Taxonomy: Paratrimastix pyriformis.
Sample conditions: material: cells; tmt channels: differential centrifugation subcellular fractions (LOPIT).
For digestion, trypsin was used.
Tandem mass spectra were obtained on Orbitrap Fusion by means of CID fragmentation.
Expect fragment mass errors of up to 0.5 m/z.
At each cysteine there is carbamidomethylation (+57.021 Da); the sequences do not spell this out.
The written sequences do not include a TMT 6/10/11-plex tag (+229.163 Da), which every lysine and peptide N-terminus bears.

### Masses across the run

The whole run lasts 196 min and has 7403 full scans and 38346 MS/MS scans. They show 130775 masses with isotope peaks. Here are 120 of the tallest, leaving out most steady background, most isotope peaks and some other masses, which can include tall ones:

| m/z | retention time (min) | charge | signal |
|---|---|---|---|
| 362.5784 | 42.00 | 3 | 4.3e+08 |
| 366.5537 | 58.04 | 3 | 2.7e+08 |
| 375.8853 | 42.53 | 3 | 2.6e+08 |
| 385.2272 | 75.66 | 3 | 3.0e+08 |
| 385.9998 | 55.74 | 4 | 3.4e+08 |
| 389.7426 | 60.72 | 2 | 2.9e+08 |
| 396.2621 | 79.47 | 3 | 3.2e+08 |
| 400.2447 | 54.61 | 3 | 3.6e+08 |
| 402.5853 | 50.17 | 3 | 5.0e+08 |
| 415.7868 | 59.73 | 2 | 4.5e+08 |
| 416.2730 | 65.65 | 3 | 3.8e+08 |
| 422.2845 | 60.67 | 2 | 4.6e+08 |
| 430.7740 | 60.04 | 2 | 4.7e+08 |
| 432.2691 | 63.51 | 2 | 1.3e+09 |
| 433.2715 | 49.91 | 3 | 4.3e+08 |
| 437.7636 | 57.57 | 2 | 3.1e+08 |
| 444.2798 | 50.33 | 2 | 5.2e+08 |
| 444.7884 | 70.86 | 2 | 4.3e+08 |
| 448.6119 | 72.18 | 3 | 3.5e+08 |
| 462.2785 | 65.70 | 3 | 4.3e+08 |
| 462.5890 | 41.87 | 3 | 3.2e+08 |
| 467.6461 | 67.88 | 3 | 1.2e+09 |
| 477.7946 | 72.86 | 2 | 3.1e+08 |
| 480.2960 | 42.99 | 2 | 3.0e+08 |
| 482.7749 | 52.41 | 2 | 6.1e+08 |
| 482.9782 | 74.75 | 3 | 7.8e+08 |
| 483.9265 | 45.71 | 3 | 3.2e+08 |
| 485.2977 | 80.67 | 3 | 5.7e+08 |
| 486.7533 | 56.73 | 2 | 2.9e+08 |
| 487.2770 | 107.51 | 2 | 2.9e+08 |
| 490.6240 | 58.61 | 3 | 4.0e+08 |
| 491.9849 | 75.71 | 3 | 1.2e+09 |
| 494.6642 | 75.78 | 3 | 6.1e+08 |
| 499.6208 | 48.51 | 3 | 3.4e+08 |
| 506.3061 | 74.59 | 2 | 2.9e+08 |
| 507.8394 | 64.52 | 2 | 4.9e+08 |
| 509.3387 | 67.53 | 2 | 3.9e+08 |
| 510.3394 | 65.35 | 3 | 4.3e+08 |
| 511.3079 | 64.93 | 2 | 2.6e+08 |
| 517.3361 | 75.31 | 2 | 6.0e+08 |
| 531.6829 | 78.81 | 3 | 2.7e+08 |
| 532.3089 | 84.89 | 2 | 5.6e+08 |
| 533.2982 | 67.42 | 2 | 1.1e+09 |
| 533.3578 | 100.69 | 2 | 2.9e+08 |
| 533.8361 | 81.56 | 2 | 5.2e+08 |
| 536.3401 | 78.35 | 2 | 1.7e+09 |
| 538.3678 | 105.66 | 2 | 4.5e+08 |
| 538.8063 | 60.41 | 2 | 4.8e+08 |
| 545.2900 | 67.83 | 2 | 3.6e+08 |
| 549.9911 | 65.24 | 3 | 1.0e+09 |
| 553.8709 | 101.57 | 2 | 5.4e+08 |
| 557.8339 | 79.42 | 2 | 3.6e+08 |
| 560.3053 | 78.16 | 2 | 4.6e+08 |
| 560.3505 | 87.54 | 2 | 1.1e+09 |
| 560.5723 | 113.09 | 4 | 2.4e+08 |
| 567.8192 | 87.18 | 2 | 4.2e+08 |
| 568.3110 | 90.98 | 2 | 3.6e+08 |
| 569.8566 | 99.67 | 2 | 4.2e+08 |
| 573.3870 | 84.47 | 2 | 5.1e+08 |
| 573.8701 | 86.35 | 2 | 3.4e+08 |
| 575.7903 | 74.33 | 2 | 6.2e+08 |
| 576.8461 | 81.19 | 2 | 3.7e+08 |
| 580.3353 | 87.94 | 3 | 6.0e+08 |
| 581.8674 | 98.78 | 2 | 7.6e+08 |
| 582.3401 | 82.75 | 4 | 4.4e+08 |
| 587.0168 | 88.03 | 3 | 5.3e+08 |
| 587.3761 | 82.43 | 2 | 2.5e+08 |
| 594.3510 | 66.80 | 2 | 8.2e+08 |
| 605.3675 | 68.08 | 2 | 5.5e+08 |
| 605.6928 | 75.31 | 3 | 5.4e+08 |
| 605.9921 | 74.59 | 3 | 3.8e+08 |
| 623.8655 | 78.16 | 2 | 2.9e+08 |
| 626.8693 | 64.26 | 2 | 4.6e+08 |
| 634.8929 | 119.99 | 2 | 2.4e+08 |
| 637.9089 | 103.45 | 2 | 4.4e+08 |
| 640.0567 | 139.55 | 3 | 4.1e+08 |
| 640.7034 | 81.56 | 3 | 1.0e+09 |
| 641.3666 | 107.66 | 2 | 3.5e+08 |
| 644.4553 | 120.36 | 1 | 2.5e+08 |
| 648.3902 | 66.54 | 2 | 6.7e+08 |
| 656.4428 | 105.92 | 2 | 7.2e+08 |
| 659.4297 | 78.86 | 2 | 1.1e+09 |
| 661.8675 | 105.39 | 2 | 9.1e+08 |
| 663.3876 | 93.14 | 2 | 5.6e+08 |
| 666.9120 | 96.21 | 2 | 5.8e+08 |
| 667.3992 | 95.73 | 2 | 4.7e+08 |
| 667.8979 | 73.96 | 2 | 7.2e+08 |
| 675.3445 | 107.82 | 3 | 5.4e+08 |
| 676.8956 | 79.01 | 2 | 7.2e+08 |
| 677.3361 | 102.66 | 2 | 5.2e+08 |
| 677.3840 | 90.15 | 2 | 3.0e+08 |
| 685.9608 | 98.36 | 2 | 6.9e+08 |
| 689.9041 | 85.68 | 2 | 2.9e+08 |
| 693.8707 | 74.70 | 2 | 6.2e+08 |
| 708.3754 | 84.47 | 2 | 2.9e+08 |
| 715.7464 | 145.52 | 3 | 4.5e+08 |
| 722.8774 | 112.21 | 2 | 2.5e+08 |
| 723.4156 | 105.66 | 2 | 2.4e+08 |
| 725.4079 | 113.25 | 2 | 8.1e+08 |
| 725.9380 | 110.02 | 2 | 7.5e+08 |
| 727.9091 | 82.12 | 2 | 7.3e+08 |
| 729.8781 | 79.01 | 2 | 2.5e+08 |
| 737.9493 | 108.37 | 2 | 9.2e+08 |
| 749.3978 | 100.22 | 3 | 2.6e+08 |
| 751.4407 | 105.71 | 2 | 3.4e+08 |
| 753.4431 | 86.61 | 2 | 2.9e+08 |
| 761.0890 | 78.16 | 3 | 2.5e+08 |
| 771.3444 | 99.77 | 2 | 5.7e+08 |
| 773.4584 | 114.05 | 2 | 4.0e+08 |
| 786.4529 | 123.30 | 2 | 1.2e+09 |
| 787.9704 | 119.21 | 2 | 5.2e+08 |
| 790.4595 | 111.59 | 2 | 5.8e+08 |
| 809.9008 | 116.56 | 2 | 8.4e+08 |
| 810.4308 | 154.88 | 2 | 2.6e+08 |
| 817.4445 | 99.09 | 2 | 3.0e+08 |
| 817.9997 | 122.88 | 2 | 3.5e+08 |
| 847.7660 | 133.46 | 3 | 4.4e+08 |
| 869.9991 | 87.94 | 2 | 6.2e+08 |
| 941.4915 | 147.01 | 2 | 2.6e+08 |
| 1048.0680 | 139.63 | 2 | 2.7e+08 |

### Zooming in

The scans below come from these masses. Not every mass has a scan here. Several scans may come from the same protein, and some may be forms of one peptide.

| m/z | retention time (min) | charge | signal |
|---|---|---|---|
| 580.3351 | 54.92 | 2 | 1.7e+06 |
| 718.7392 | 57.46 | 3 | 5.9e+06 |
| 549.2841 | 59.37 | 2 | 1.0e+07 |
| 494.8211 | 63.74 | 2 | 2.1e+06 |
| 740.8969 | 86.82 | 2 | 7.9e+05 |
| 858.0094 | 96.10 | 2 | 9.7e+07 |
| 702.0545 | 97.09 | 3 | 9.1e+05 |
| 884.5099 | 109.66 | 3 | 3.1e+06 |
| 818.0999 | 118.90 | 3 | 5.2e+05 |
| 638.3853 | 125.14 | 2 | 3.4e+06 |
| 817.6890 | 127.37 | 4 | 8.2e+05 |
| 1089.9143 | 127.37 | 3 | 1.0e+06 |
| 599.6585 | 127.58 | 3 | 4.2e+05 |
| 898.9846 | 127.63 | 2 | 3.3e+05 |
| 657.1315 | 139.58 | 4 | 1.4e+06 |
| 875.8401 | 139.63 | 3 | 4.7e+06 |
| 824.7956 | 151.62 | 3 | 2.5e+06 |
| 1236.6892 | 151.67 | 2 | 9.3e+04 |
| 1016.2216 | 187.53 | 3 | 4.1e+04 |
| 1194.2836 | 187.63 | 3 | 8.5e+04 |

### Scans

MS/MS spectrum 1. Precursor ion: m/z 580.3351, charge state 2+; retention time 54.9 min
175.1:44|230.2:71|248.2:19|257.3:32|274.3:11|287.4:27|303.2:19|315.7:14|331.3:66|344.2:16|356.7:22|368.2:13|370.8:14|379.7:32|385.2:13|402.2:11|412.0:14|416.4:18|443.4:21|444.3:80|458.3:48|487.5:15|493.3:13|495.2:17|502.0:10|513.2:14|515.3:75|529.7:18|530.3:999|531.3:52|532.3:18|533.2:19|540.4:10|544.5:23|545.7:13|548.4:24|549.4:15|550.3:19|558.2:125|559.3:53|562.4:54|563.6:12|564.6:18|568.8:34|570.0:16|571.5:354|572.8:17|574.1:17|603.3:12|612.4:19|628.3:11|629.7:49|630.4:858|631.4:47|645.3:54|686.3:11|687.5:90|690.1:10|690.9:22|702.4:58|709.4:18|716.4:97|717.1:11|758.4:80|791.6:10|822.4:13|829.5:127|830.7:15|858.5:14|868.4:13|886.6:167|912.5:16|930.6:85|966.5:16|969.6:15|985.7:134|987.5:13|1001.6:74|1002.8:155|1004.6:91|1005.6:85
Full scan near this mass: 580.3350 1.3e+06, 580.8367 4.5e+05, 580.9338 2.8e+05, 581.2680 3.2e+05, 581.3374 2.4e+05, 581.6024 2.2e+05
Candidate peptides:
1. TLADGAQVR, firm, 99%
Peaks accounted for:
m/z 175.1: y1
m/z 530.3: y5
m/z 645.3: y6
m/z 716.4: y7
m/z 829.5: y8
m/z 331.3: b1
m/z 444.3: b2
m/z 515.3: b3
m/z 630.4: b4
m/z 687.5: b5
m/z 758.4: b6
m/z 886.6: b7
m/z 985.7: b8
m/z 571.5: prec-H2O++
m/z 531.3: y5 isotope
m/z 631.4: b4 isotope
m/z 830.7: y8 isotope

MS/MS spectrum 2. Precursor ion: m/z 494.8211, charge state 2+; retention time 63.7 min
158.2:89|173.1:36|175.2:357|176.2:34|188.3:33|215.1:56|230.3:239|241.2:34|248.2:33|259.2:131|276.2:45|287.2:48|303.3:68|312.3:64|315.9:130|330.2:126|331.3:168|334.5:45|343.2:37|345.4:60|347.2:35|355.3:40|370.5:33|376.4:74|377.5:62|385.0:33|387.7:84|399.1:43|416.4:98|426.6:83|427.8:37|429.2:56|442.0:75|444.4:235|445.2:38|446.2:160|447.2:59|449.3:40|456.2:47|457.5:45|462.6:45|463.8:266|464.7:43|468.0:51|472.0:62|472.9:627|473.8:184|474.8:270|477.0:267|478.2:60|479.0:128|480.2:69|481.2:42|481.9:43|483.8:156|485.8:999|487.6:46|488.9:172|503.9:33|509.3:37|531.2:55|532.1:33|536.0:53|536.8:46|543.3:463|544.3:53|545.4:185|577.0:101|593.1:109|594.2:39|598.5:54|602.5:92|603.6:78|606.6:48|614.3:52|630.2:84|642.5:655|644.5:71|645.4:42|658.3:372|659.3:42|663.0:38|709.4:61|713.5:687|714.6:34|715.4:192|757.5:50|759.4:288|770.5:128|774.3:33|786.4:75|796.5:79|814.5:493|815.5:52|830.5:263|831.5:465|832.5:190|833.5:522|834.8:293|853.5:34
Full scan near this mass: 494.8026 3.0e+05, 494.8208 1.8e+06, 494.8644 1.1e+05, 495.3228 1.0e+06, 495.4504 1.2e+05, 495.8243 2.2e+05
Candidate peptides:
1. TLVVATR, good, 90%
Peaks accounted for:
m/z 175.2: y1
m/z 276.2: y2
m/z 347.2: y3
m/z 446.2: y4
m/z 545.4: y5
m/z 658.3: y6
m/z 331.3: b1
m/z 444.4: b2
m/z 543.3: b3
m/z 642.5: b4
m/z 713.5: b5
m/z 814.5: b6
m/z 259.2: y2-NH3
m/z 429.2: y4-NH3
m/z 796.5: b6-H2O
m/z 303.3: a1
m/z 416.4: a2
m/z 330.2: y3-NH3 or y6++
m/z 485.8: prec-H2O++
m/z 445.2: b2 isotope
m/z 447.2: y4 isotope
m/z 544.3: b3 isotope
m/z 659.3: y6 isotope
m/z 714.6: b5 isotope
m/z 815.5: b6 isotope

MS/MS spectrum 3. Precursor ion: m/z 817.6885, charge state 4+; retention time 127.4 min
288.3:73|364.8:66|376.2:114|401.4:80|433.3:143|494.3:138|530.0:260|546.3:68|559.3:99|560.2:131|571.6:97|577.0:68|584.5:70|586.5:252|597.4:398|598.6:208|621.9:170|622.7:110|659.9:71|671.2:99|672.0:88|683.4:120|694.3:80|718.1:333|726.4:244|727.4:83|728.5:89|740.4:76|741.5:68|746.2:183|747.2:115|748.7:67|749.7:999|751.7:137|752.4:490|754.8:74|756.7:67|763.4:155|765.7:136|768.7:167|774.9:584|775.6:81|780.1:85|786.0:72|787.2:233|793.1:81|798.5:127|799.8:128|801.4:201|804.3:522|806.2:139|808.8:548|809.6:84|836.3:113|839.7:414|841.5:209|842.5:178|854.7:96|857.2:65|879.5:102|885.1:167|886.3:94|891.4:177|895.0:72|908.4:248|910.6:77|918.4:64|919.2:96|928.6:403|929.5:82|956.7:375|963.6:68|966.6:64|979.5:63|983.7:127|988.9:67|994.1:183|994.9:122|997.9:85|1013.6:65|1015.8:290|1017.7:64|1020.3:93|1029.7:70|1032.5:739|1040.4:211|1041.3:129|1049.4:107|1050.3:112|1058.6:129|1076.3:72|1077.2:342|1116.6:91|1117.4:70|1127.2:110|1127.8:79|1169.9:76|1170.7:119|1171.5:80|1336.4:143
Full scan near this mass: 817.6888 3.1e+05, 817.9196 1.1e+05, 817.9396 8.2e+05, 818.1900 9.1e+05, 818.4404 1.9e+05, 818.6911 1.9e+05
Candidate peptides:
1. LVASGASDGALAVRPLEEDATSSDEPVLLR, firm, 99%
Peaks accounted for:
m/z 288.3: y2
m/z 401.4: y3
m/z 597.4: y5
m/z 726.4: y6
m/z 841.5: y7
m/z 928.6: y8
m/z 1116.6: y10
m/z 1013.6: y18++
m/z 1049.4: y19++
m/z 1169.9: y22++
m/z 728.5: b6
m/z 1058.6: b10
m/z 749.7: b14++
m/z 854.7: b16++
m/z 983.7: b18++
m/z 1127.2: b21++
m/z 1336.4: b25++
m/z 919.2: b17++ or y27+++
m/z 1170.7: b22++ or y11-NH3
m/z 727.4: y6 isotope
m/z 929.5: y8 isotope
m/z 1117.4: y10 isotope

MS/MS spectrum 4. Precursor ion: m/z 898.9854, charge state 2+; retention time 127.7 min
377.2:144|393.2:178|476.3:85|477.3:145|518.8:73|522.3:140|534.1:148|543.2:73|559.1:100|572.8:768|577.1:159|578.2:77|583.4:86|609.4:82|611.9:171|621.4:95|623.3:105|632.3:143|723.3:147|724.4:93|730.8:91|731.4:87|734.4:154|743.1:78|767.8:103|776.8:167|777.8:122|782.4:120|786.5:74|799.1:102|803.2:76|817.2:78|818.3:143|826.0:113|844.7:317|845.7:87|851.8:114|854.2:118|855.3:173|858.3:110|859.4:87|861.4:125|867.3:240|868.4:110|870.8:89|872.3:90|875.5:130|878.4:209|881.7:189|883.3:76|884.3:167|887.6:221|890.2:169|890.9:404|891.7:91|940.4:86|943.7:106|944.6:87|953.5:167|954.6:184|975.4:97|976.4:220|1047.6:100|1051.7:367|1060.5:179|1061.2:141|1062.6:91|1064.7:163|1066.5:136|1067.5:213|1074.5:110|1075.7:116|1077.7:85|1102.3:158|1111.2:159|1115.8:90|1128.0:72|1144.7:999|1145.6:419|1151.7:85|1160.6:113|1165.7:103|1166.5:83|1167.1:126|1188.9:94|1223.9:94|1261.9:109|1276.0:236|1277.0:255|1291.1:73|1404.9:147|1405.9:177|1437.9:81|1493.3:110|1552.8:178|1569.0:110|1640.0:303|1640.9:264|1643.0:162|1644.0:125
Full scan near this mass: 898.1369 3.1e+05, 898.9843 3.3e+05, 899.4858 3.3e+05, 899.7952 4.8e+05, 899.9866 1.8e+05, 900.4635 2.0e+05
Candidate peptides:
1. YESNMVLVGVVAMR, good, 90%
Peaks accounted for:
m/z 377.2: y3
m/z 476.3: y4
m/z 632.3: y6
m/z 731.4: y7
m/z 844.7: y8
m/z 943.7: y9
m/z 1188.9: y11
m/z 1276.0: y12
m/z 1404.9: y13
m/z 393.2: b1
m/z 522.3: b2
m/z 609.4: b3
m/z 723.3: b4
m/z 953.5: b6
m/z 1165.7: b8
m/z 890.2: prec-H2O++
m/z 845.7: y8 isotope
m/z 1166.5: b8 isotope

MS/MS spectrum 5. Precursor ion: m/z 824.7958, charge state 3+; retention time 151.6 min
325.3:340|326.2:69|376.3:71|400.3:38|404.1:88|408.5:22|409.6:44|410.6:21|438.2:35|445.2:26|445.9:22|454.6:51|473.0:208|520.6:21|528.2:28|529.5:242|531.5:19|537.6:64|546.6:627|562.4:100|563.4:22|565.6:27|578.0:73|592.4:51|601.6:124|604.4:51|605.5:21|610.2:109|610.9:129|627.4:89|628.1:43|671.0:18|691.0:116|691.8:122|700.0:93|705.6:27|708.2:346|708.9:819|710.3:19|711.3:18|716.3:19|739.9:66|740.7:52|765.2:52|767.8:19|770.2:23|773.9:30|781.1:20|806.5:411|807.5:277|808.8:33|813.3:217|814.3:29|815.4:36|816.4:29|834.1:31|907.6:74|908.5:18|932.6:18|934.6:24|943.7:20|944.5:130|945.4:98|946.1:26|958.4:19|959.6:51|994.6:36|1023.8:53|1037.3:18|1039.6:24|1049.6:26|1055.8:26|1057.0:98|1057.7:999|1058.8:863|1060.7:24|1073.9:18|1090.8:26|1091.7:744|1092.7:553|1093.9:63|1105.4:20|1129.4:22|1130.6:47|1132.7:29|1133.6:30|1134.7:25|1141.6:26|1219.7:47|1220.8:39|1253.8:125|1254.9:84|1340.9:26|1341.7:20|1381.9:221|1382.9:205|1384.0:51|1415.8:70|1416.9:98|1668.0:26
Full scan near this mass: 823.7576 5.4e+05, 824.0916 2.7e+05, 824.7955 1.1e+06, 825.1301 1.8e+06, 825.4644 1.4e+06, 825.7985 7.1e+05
Candidate peptides:
1. GIFGPNELPVQPSTPFWK, firm, 99%
Peaks accounted for:
m/z 376.3: y1
m/z 562.4: y2
m/z 806.5: y4
m/z 404.1: y4++
m/z 907.6: y5
m/z 994.6: y6
m/z 1091.7: y7
m/z 546.6: y7++
m/z 1219.7: y8
m/z 1415.8: y10
m/z 708.2: y10++
m/z 765.2: y11++
m/z 400.3: b2
m/z 604.4: b4
m/z 815.4: b6
m/z 944.5: b7
m/z 473.0: b7++
m/z 1057.7: b8
m/z 578.0: b9++
m/z 1253.8: b10
m/z 627.4: b10++
m/z 1381.9: b11
m/z 691.8: b11++
m/z 739.9: b12++
m/z 834.1: b14++
m/z 1039.6: b8-H2O
m/z 529.5: b3-H2O or b8++
m/z 563.4: y2 isotope
m/z 605.5: b4 isotope
m/z 807.5: y4 isotope
m/z 908.5: y5 isotope
m/z 945.4: b7 isotope
m/z 1092.7: y7 isotope
m/z 1220.8: y8 isotope
m/z 1254.9: b10 isotope
m/z 1382.9: b11 isotope

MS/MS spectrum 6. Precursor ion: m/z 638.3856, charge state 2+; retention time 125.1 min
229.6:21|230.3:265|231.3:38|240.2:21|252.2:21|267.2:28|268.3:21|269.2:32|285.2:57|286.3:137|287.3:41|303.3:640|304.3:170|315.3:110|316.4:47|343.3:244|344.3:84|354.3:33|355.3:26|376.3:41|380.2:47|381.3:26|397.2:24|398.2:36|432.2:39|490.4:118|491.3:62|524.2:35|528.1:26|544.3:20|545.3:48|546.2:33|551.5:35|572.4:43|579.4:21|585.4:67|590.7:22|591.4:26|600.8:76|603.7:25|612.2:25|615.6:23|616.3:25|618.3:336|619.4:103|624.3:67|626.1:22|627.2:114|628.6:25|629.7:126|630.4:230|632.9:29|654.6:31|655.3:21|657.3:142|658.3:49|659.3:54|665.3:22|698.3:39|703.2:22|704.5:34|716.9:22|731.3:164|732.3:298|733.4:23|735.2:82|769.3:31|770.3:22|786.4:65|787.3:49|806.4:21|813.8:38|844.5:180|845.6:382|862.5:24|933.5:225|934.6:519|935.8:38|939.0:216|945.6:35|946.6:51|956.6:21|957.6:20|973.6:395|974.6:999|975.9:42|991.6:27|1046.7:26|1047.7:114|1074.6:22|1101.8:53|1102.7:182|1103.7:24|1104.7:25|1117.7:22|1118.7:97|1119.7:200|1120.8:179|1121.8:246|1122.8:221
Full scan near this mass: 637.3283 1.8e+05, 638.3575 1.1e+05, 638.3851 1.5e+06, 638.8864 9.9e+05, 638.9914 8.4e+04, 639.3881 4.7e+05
Candidate peptides:
1. IFQLLEQR, firm, 99%
Peaks accounted for:
m/z 303.3: y2
m/z 432.2: y3
m/z 545.3: y4
m/z 786.4: y6
m/z 933.5: y7
m/z 343.3: b1
m/z 490.4: b2
m/z 618.3: b3
m/z 844.5: b5
m/z 973.6: b6
m/z 1101.8: b7
m/z 285.2: y2-H2O
m/z 286.3: y2-NH3
m/z 956.6: b6-NH3
m/z 315.3: a1
m/z 945.6: a6
m/z 629.7: prec-H2O++
m/z 630.4: prec-NH3++
m/z 619.4: b3 isotope

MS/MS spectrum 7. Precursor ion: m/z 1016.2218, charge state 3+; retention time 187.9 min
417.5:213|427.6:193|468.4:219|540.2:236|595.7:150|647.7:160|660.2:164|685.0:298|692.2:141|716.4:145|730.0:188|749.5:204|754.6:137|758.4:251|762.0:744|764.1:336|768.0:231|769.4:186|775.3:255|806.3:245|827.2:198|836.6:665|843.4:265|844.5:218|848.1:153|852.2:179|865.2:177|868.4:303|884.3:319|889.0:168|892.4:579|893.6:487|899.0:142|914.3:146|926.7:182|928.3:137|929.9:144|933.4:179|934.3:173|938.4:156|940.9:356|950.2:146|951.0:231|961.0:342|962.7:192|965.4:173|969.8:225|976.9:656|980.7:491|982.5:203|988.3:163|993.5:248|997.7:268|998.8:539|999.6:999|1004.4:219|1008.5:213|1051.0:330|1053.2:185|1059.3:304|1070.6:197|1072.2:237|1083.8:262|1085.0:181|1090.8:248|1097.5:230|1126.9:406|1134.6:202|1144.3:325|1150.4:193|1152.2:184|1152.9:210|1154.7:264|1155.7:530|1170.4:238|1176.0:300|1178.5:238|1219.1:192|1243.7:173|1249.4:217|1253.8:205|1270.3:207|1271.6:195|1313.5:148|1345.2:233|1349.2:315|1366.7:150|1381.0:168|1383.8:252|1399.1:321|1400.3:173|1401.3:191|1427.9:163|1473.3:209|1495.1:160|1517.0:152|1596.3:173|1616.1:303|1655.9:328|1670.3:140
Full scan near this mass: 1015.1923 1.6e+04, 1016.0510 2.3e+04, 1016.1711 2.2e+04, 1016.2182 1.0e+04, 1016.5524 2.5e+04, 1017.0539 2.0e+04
Candidate peptides: no confident match

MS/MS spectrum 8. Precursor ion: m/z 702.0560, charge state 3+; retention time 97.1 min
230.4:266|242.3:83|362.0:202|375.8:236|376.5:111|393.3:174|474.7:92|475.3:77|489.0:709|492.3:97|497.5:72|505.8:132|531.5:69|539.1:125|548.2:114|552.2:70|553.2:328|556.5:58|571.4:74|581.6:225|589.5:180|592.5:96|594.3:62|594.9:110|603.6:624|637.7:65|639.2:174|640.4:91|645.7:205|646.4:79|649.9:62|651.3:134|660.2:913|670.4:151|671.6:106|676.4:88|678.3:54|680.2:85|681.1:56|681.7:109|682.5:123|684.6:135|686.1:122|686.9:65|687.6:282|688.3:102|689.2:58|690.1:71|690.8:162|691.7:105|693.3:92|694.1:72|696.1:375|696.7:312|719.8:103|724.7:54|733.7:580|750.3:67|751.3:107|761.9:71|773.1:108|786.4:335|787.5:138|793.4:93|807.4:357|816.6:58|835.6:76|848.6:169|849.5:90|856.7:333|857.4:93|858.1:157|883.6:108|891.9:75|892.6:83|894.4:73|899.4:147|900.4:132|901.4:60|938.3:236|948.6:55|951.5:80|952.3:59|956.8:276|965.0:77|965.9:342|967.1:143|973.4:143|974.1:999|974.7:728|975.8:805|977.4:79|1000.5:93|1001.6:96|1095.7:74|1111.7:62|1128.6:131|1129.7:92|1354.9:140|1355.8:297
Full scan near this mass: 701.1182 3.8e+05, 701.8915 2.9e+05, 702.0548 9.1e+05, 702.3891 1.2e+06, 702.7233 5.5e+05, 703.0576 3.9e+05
Candidate peptides:
1. YKPEQTLFFTSER, firm, 99%
Peaks accounted for:
m/z 492.3: y4
m/z 639.2: y5
m/z 786.4: y6
m/z 899.4: y7
m/z 1000.5: y8
m/z 1128.6: y9
m/z 856.7: y12++
m/z 393.3: b1
m/z 750.3: b2
m/z 375.8: b2++
m/z 489.0: b4++
m/z 553.2: b5++
m/z 603.6: b6++
m/z 660.2: b7++
m/z 733.7: b8++
m/z 807.4: b9++
m/z 857.4: b10++
m/z 965.9: b12++
m/z 475.3: y4-NH3
m/z 948.6: a4
m/z 696.1: prec-H2O+++
m/z 640.4: y5 isotope
m/z 787.5: y6 isotope
m/z 1129.7: y9 isotope

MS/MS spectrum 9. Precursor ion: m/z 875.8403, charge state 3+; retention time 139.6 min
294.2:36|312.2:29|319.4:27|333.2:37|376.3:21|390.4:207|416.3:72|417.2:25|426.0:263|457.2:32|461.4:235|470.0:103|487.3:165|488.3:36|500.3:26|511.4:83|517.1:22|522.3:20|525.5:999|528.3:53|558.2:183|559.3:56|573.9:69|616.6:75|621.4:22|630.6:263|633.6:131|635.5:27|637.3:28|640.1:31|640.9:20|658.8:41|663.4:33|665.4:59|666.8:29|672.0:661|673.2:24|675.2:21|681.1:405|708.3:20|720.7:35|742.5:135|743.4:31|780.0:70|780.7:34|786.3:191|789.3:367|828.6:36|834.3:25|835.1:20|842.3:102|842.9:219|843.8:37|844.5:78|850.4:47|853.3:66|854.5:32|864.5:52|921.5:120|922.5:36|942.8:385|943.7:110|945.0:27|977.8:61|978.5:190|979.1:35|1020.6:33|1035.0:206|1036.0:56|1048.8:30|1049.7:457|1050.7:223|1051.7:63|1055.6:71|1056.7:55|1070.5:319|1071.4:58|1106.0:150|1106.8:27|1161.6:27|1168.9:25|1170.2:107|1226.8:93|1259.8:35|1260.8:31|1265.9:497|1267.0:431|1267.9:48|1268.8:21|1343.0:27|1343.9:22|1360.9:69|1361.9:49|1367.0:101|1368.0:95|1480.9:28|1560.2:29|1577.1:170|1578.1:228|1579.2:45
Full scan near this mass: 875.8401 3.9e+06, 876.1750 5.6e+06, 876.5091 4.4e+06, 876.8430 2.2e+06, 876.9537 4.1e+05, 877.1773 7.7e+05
Candidate peptides:
1. LNAHNAAQPLTPLIAEALAAQIR, firm, 99%
Peaks accounted for:
m/z 416.3: y3
m/z 487.3: y4
m/z 558.2: y5
m/z 742.5: y7
m/z 1055.6: y10
m/z 1168.9: y11
m/z 1265.9: y12
m/z 633.6: y12++
m/z 1367.0: y13
m/z 1577.1: y15
m/z 789.3: y15++
m/z 853.3: y16++
m/z 665.4: b4
m/z 390.4: b5++
m/z 850.4: b6
m/z 426.0: b6++
m/z 921.5: b7
m/z 461.4: b7++
m/z 525.5: b8++
m/z 1259.8: b10
m/z 630.6: b10++
m/z 1360.9: b11
m/z 681.1: b11++
m/z 786.3: b13++
m/z 842.9: b14++
m/z 978.5: b17++
m/z 1035.0: b18++
m/z 1070.5: b19++
m/z 1106.0: b20++
m/z 511.4: b3-NH3
m/z 942.8: y9 or b16++
m/z 1049.7: b8 or y20++
m/z 417.2: y3 isotope
m/z 488.3: y4 isotope
m/z 559.3: y5 isotope
m/z 743.4: y7 isotope
m/z 922.5: b7 isotope
m/z 1056.7: y10 isotope
m/z 1260.8: b10 isotope
m/z 1267.0: y12 isotope
m/z 1361.9: b11 isotope
m/z 1368.0: y13 isotope

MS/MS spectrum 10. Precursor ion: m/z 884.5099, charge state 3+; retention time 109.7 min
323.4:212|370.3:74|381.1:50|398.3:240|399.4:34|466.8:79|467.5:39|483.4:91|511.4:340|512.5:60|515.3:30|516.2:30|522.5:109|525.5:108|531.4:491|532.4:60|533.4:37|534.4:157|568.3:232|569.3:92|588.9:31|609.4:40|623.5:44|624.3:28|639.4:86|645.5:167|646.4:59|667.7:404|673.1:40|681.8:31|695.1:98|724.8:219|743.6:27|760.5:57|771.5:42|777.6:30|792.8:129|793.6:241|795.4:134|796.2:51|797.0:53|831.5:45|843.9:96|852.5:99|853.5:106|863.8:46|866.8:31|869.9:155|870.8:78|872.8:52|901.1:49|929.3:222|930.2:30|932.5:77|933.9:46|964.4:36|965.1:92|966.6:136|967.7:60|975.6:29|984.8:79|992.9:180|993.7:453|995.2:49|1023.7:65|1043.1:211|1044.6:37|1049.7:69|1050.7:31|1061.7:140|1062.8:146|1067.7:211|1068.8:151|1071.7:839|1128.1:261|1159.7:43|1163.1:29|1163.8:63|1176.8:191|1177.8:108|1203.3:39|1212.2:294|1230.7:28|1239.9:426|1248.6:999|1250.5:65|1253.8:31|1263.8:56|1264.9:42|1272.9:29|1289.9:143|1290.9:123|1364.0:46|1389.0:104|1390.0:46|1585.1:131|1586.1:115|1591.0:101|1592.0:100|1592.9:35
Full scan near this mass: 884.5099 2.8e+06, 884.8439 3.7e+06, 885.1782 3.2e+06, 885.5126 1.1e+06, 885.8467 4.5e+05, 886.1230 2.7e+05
Candidate peptides: no confident match

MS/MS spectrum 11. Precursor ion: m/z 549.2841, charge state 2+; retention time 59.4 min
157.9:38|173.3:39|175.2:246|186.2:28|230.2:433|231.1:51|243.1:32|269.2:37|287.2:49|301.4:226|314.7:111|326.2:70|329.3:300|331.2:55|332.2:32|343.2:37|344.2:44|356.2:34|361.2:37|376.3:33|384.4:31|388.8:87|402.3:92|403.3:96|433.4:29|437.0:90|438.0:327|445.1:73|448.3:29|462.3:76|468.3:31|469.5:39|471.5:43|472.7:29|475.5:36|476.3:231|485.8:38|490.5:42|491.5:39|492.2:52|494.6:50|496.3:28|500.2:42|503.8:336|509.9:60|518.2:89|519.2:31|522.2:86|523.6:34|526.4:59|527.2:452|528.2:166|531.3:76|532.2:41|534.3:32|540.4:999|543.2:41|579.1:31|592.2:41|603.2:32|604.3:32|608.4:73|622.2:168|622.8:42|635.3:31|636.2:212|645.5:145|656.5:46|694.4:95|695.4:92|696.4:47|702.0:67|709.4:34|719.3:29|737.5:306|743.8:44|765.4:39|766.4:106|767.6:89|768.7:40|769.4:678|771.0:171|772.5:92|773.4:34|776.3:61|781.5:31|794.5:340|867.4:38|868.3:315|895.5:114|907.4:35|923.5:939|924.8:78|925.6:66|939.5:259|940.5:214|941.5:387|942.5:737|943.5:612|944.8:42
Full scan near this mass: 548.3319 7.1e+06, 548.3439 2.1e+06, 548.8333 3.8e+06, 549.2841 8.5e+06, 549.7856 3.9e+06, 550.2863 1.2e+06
Candidate peptides:
1. VFCTGER, good, 90%
Peaks accounted for:
m/z 175.2: y1
m/z 361.2: y3
m/z 462.3: y4
m/z 622.2: y5
m/z 769.4: y6
m/z 329.3: b1
m/z 476.3: b2
m/z 737.5: b4
m/z 794.5: b5
m/z 923.5: b6
m/z 287.2: y2-NH3
m/z 343.2: y3-H2O
m/z 344.2: y3-NH3
m/z 604.3: y5-H2O
m/z 301.4: a1
m/z 448.3: a2
m/z 608.4: a3
m/z 766.4: a5
m/z 540.4: prec-H2O++

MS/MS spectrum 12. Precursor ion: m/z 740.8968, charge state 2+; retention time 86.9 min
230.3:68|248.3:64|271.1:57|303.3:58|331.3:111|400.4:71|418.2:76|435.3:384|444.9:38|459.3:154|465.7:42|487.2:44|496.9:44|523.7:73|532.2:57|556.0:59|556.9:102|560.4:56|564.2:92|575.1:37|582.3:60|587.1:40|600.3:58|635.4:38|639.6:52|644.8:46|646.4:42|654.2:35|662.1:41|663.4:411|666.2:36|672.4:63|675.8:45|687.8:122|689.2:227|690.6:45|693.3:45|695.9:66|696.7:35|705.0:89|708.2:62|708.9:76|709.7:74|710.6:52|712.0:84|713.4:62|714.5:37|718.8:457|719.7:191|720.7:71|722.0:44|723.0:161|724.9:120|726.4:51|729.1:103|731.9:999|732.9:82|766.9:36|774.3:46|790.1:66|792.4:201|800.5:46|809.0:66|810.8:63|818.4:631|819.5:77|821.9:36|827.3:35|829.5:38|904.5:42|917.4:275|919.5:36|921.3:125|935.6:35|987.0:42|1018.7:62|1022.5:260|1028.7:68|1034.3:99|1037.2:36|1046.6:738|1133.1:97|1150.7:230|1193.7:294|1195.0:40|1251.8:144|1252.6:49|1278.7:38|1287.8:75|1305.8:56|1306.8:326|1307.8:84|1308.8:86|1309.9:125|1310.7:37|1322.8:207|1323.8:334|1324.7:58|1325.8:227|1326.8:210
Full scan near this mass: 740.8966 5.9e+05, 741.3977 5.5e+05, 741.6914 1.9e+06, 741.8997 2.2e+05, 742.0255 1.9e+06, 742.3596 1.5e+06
Candidate peptides:
1. TQTEEVEFLR, firm, 99%
Peaks accounted for:
m/z 435.3: y3
m/z 564.2: y4
m/z 663.4: y5
m/z 792.4: y6
m/z 921.3: y7
m/z 1022.5: y8
m/z 1150.7: y9
m/z 331.3: b1
m/z 459.3: b2
m/z 560.4: b3
m/z 689.2: b4
m/z 818.4: b5
m/z 917.4: b6
m/z 1046.6: b7
m/z 1193.7: b8
m/z 1306.8: b9
m/z 271.1: y2-NH3
m/z 418.2: y3-NH3
m/z 646.4: y5-NH3
m/z 904.5: y7-NH3
m/z 672.4: b4-NH3
m/z 800.5: b5-H2O
m/z 303.3: a1
m/z 532.2: a3
m/z 731.9: prec-H2O++
m/z 819.5: b5 isotope
m/z 1307.8: b9 isotope

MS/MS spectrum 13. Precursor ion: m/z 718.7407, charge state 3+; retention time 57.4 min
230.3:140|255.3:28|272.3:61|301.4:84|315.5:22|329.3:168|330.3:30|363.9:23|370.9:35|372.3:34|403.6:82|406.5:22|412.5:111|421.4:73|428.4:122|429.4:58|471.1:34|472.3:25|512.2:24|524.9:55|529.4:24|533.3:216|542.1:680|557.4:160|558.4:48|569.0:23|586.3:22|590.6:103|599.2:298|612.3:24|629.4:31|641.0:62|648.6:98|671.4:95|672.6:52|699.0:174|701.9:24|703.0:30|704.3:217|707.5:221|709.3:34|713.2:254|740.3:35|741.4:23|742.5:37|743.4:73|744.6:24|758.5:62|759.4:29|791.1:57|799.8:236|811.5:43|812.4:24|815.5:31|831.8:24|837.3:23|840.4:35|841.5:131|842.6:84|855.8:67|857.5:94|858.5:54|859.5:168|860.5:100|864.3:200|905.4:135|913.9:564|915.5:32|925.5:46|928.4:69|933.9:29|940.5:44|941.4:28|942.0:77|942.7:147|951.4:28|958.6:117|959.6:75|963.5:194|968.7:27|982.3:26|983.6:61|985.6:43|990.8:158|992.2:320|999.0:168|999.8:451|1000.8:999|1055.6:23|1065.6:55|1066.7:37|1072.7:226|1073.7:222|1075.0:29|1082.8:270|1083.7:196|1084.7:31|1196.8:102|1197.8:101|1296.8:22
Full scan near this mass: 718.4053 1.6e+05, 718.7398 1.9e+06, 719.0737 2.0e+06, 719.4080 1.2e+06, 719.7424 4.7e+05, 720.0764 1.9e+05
Candidate peptides:
1. VVENSTVNPQNNKPR, firm, 99%
Peaks accounted for:
m/z 272.3: y2
m/z 372.3: y4++
m/z 857.5: y5
m/z 985.6: y6
m/z 1082.8: y7
m/z 542.1: y7++
m/z 1196.8: y8
m/z 599.2: y8++
m/z 648.6: y9++
m/z 699.0: y10++
m/z 742.5: y11++
m/z 799.8: y12++
m/z 864.3: y13++
m/z 913.9: y14++
m/z 329.3: b1
m/z 428.4: b2
m/z 557.4: b3
m/z 671.4: b4
m/z 758.5: b5
m/z 859.5: b6
m/z 958.6: b7
m/z 1072.7: b8
m/z 990.8: b14++
m/z 255.3: y2-NH3
m/z 841.5: b6-H2O
m/z 940.5: b7-H2O
m/z 1055.6: b8-NH3
m/z 301.4: a1
m/z 529.4: a3
m/z 713.2: prec-H2O+++
m/z 558.4: b3 isotope
m/z 759.4: b5 isotope
m/z 842.6: b6-H2O isotope
m/z 858.5: y5 isotope
m/z 860.5: b6 isotope
m/z 941.4: b7-H2O isotope
m/z 959.6: b7 isotope
m/z 1083.7: y7 isotope

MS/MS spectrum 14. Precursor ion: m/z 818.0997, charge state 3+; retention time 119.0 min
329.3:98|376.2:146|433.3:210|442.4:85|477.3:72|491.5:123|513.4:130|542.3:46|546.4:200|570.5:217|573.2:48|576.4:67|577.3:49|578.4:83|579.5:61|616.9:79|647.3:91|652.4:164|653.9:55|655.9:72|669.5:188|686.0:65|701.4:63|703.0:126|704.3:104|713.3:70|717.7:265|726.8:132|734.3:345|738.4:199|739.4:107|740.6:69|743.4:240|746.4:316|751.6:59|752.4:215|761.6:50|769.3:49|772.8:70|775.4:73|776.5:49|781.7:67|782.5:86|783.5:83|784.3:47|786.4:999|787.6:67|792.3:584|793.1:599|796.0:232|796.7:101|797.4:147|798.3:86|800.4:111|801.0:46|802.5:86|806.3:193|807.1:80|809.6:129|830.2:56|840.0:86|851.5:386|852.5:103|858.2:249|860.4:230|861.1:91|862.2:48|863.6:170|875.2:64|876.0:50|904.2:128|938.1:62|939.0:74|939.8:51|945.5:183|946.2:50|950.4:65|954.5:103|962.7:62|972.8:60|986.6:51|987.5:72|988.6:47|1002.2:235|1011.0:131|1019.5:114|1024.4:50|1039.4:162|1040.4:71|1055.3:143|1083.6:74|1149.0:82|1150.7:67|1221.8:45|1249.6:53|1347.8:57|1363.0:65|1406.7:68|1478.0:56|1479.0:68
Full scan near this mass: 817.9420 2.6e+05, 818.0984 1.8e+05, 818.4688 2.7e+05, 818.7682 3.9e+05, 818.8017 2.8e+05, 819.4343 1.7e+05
Candidate peptides:
1. NLPSVETLGCTTVICSDK, good, 90%
Peaks accounted for:
m/z 376.2: y1
m/z 491.5: y2
m/z 578.4: y3
m/z 738.4: y4
m/z 851.5: y5
m/z 792.3: y12++
m/z 1055.3: y17++
m/z 740.6: b5
m/z 1083.6: b8
m/z 701.4: b11++
m/z 858.2: b14++
m/z 938.1: b15++
m/z 1039.4: b17++
m/z 739.4: y4 isotope

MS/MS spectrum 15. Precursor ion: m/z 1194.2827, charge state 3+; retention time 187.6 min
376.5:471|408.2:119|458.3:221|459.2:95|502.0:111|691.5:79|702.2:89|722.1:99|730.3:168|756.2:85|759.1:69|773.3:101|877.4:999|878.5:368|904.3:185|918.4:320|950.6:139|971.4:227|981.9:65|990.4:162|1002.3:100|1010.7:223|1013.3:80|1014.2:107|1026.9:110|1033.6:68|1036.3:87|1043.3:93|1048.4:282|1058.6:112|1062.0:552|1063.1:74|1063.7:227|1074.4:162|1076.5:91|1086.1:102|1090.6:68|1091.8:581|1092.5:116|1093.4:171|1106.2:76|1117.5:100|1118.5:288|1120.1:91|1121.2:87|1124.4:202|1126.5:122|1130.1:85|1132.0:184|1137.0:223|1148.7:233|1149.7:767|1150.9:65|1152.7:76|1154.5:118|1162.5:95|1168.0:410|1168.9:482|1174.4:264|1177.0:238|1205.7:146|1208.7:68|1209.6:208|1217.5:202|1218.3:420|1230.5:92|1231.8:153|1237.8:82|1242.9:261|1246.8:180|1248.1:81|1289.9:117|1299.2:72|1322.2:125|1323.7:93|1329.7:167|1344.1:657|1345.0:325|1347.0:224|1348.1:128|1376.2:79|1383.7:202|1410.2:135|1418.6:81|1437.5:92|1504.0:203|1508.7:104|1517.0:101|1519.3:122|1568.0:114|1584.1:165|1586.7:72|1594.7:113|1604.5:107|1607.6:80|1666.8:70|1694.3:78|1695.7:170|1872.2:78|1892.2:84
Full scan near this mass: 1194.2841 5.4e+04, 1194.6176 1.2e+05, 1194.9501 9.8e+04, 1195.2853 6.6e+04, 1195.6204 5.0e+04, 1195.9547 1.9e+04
Candidate peptides:
1. DIPSYLQQFDADALDEAIVVGTIDADEAK, firm, 99%
Peaks accounted for:
m/z 376.5: y1
m/z 691.5: y4
m/z 877.4: y6
m/z 990.4: y7
m/z 1091.8: y8
m/z 1148.7: y9
m/z 1347.0: y11
m/z 458.3: b2
m/z 918.4: b6
m/z 904.3: b14++
m/z 1062.0: b17++
m/z 1118.5: b18++
m/z 1168.0: b19++
m/z 1217.5: b20++
m/z 1410.2: b24++
m/z 1568.0: b27++
m/z 1329.7: y11-NH3
m/z 1344.1: b23-H2O++
m/z 878.5: y6 isotope
m/z 1348.1: y11 isotope

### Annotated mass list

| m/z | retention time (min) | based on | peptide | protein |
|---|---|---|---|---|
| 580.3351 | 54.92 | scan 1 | TLADGAQVR | Cilia- and flagella-associated protein 43 (A0ABQ8UL20) |
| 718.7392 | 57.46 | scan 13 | VVENSTVNPQNNKPR | Peptidyl-prolyl cis-trans isomerase (A0ABQ8UCK2) |
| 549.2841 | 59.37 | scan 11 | VFCTGER | Peptidyl-prolyl cis-trans isomerase (A0ABQ8UCK2) |
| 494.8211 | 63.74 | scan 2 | TLVVATR | Cilia- and flagella-associated protein 43 (A0ABQ8UL20) |
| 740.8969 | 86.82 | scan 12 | TQTEEVEFLR | Cilia- and flagella-associated protein 43 (A0ABQ8UL20) |
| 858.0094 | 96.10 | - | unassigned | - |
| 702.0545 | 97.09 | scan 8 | YKPEQTLFFTSER | Ion-transporting P-type ATPase (A0ABQ8UTK7) |
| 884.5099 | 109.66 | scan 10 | unassigned | - |
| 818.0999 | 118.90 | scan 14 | NLPSVETLGCTTVICSDK | Ion-transporting P-type ATPase (A0ABQ8UTK7) |
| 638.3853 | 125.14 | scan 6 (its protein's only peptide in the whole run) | IFQLLEQR | Pre-mRNA-splicing factor 18 (A0ABQ8UR24) (rests on one peptide) |
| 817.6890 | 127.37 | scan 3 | LVASGASDGALAVRPLEEDATSSDEPVLLR | Cilia- and flagella-associated protein 43 (A0ABQ8UL20) |
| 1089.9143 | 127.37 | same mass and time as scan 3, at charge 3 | LVASGASDGALAVRPLEEDATSSDEPVLLR | Cilia- and flagella-associated protein 43 (A0ABQ8UL20) |
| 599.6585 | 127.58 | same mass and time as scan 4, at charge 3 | YESNMVLVGVVAMR | Ion-transporting P-type ATPase (A0ABQ8UTK7) |
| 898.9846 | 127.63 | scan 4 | YESNMVLVGVVAMR | Ion-transporting P-type ATPase (A0ABQ8UTK7) |
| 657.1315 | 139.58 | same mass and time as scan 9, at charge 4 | LNAHNAAQPLTPLIAEALAAQIR | Ion-transporting P-type ATPase (A0ABQ8UTK7) |
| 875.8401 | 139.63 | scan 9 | LNAHNAAQPLTPLIAEALAAQIR | Ion-transporting P-type ATPase (A0ABQ8UTK7) |
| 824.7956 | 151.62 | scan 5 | GIFGPNELPVQPSTPFWK | Ion-transporting P-type ATPase (A0ABQ8UTK7) |
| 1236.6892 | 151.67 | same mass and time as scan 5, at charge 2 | GIFGPNELPVQPSTPFWK | Ion-transporting P-type ATPase (A0ABQ8UTK7) |
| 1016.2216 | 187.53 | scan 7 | unassigned | - |
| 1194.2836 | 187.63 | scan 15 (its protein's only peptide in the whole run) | DIPSYLQQFDADALDEAIVVGTIDADEAK | Transmembrane protein (A0ABQ8UT44) (rests on one peptide) |

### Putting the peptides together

- Scans 1, 2, 3 and 12: 4 peptides of Cilia- and flagella-associated protein 43 (PAPYR_3957, A0ABQ8UL20). These scans cover residues 37-45, 324-330, 712-741 and 1897-1906 of its 1936 residues.
- Scans 4, 5, 8, 9 and 14: 5 peptides of Ion-transporting P-type ATPase (PAPYR_1106, A0ABQ8UTK7). These scans cover residues 21-38, 337-354, 489-501, 535-557 and 611-624 of its 1098 residues.
- Scans 11 and 13: 2 peptides of Peptidyl-prolyl cis-trans isomerase (PAPYR_9188, A0ABQ8UCK2). These scans cover residues 115-121 and 223-237 of its 248 residues.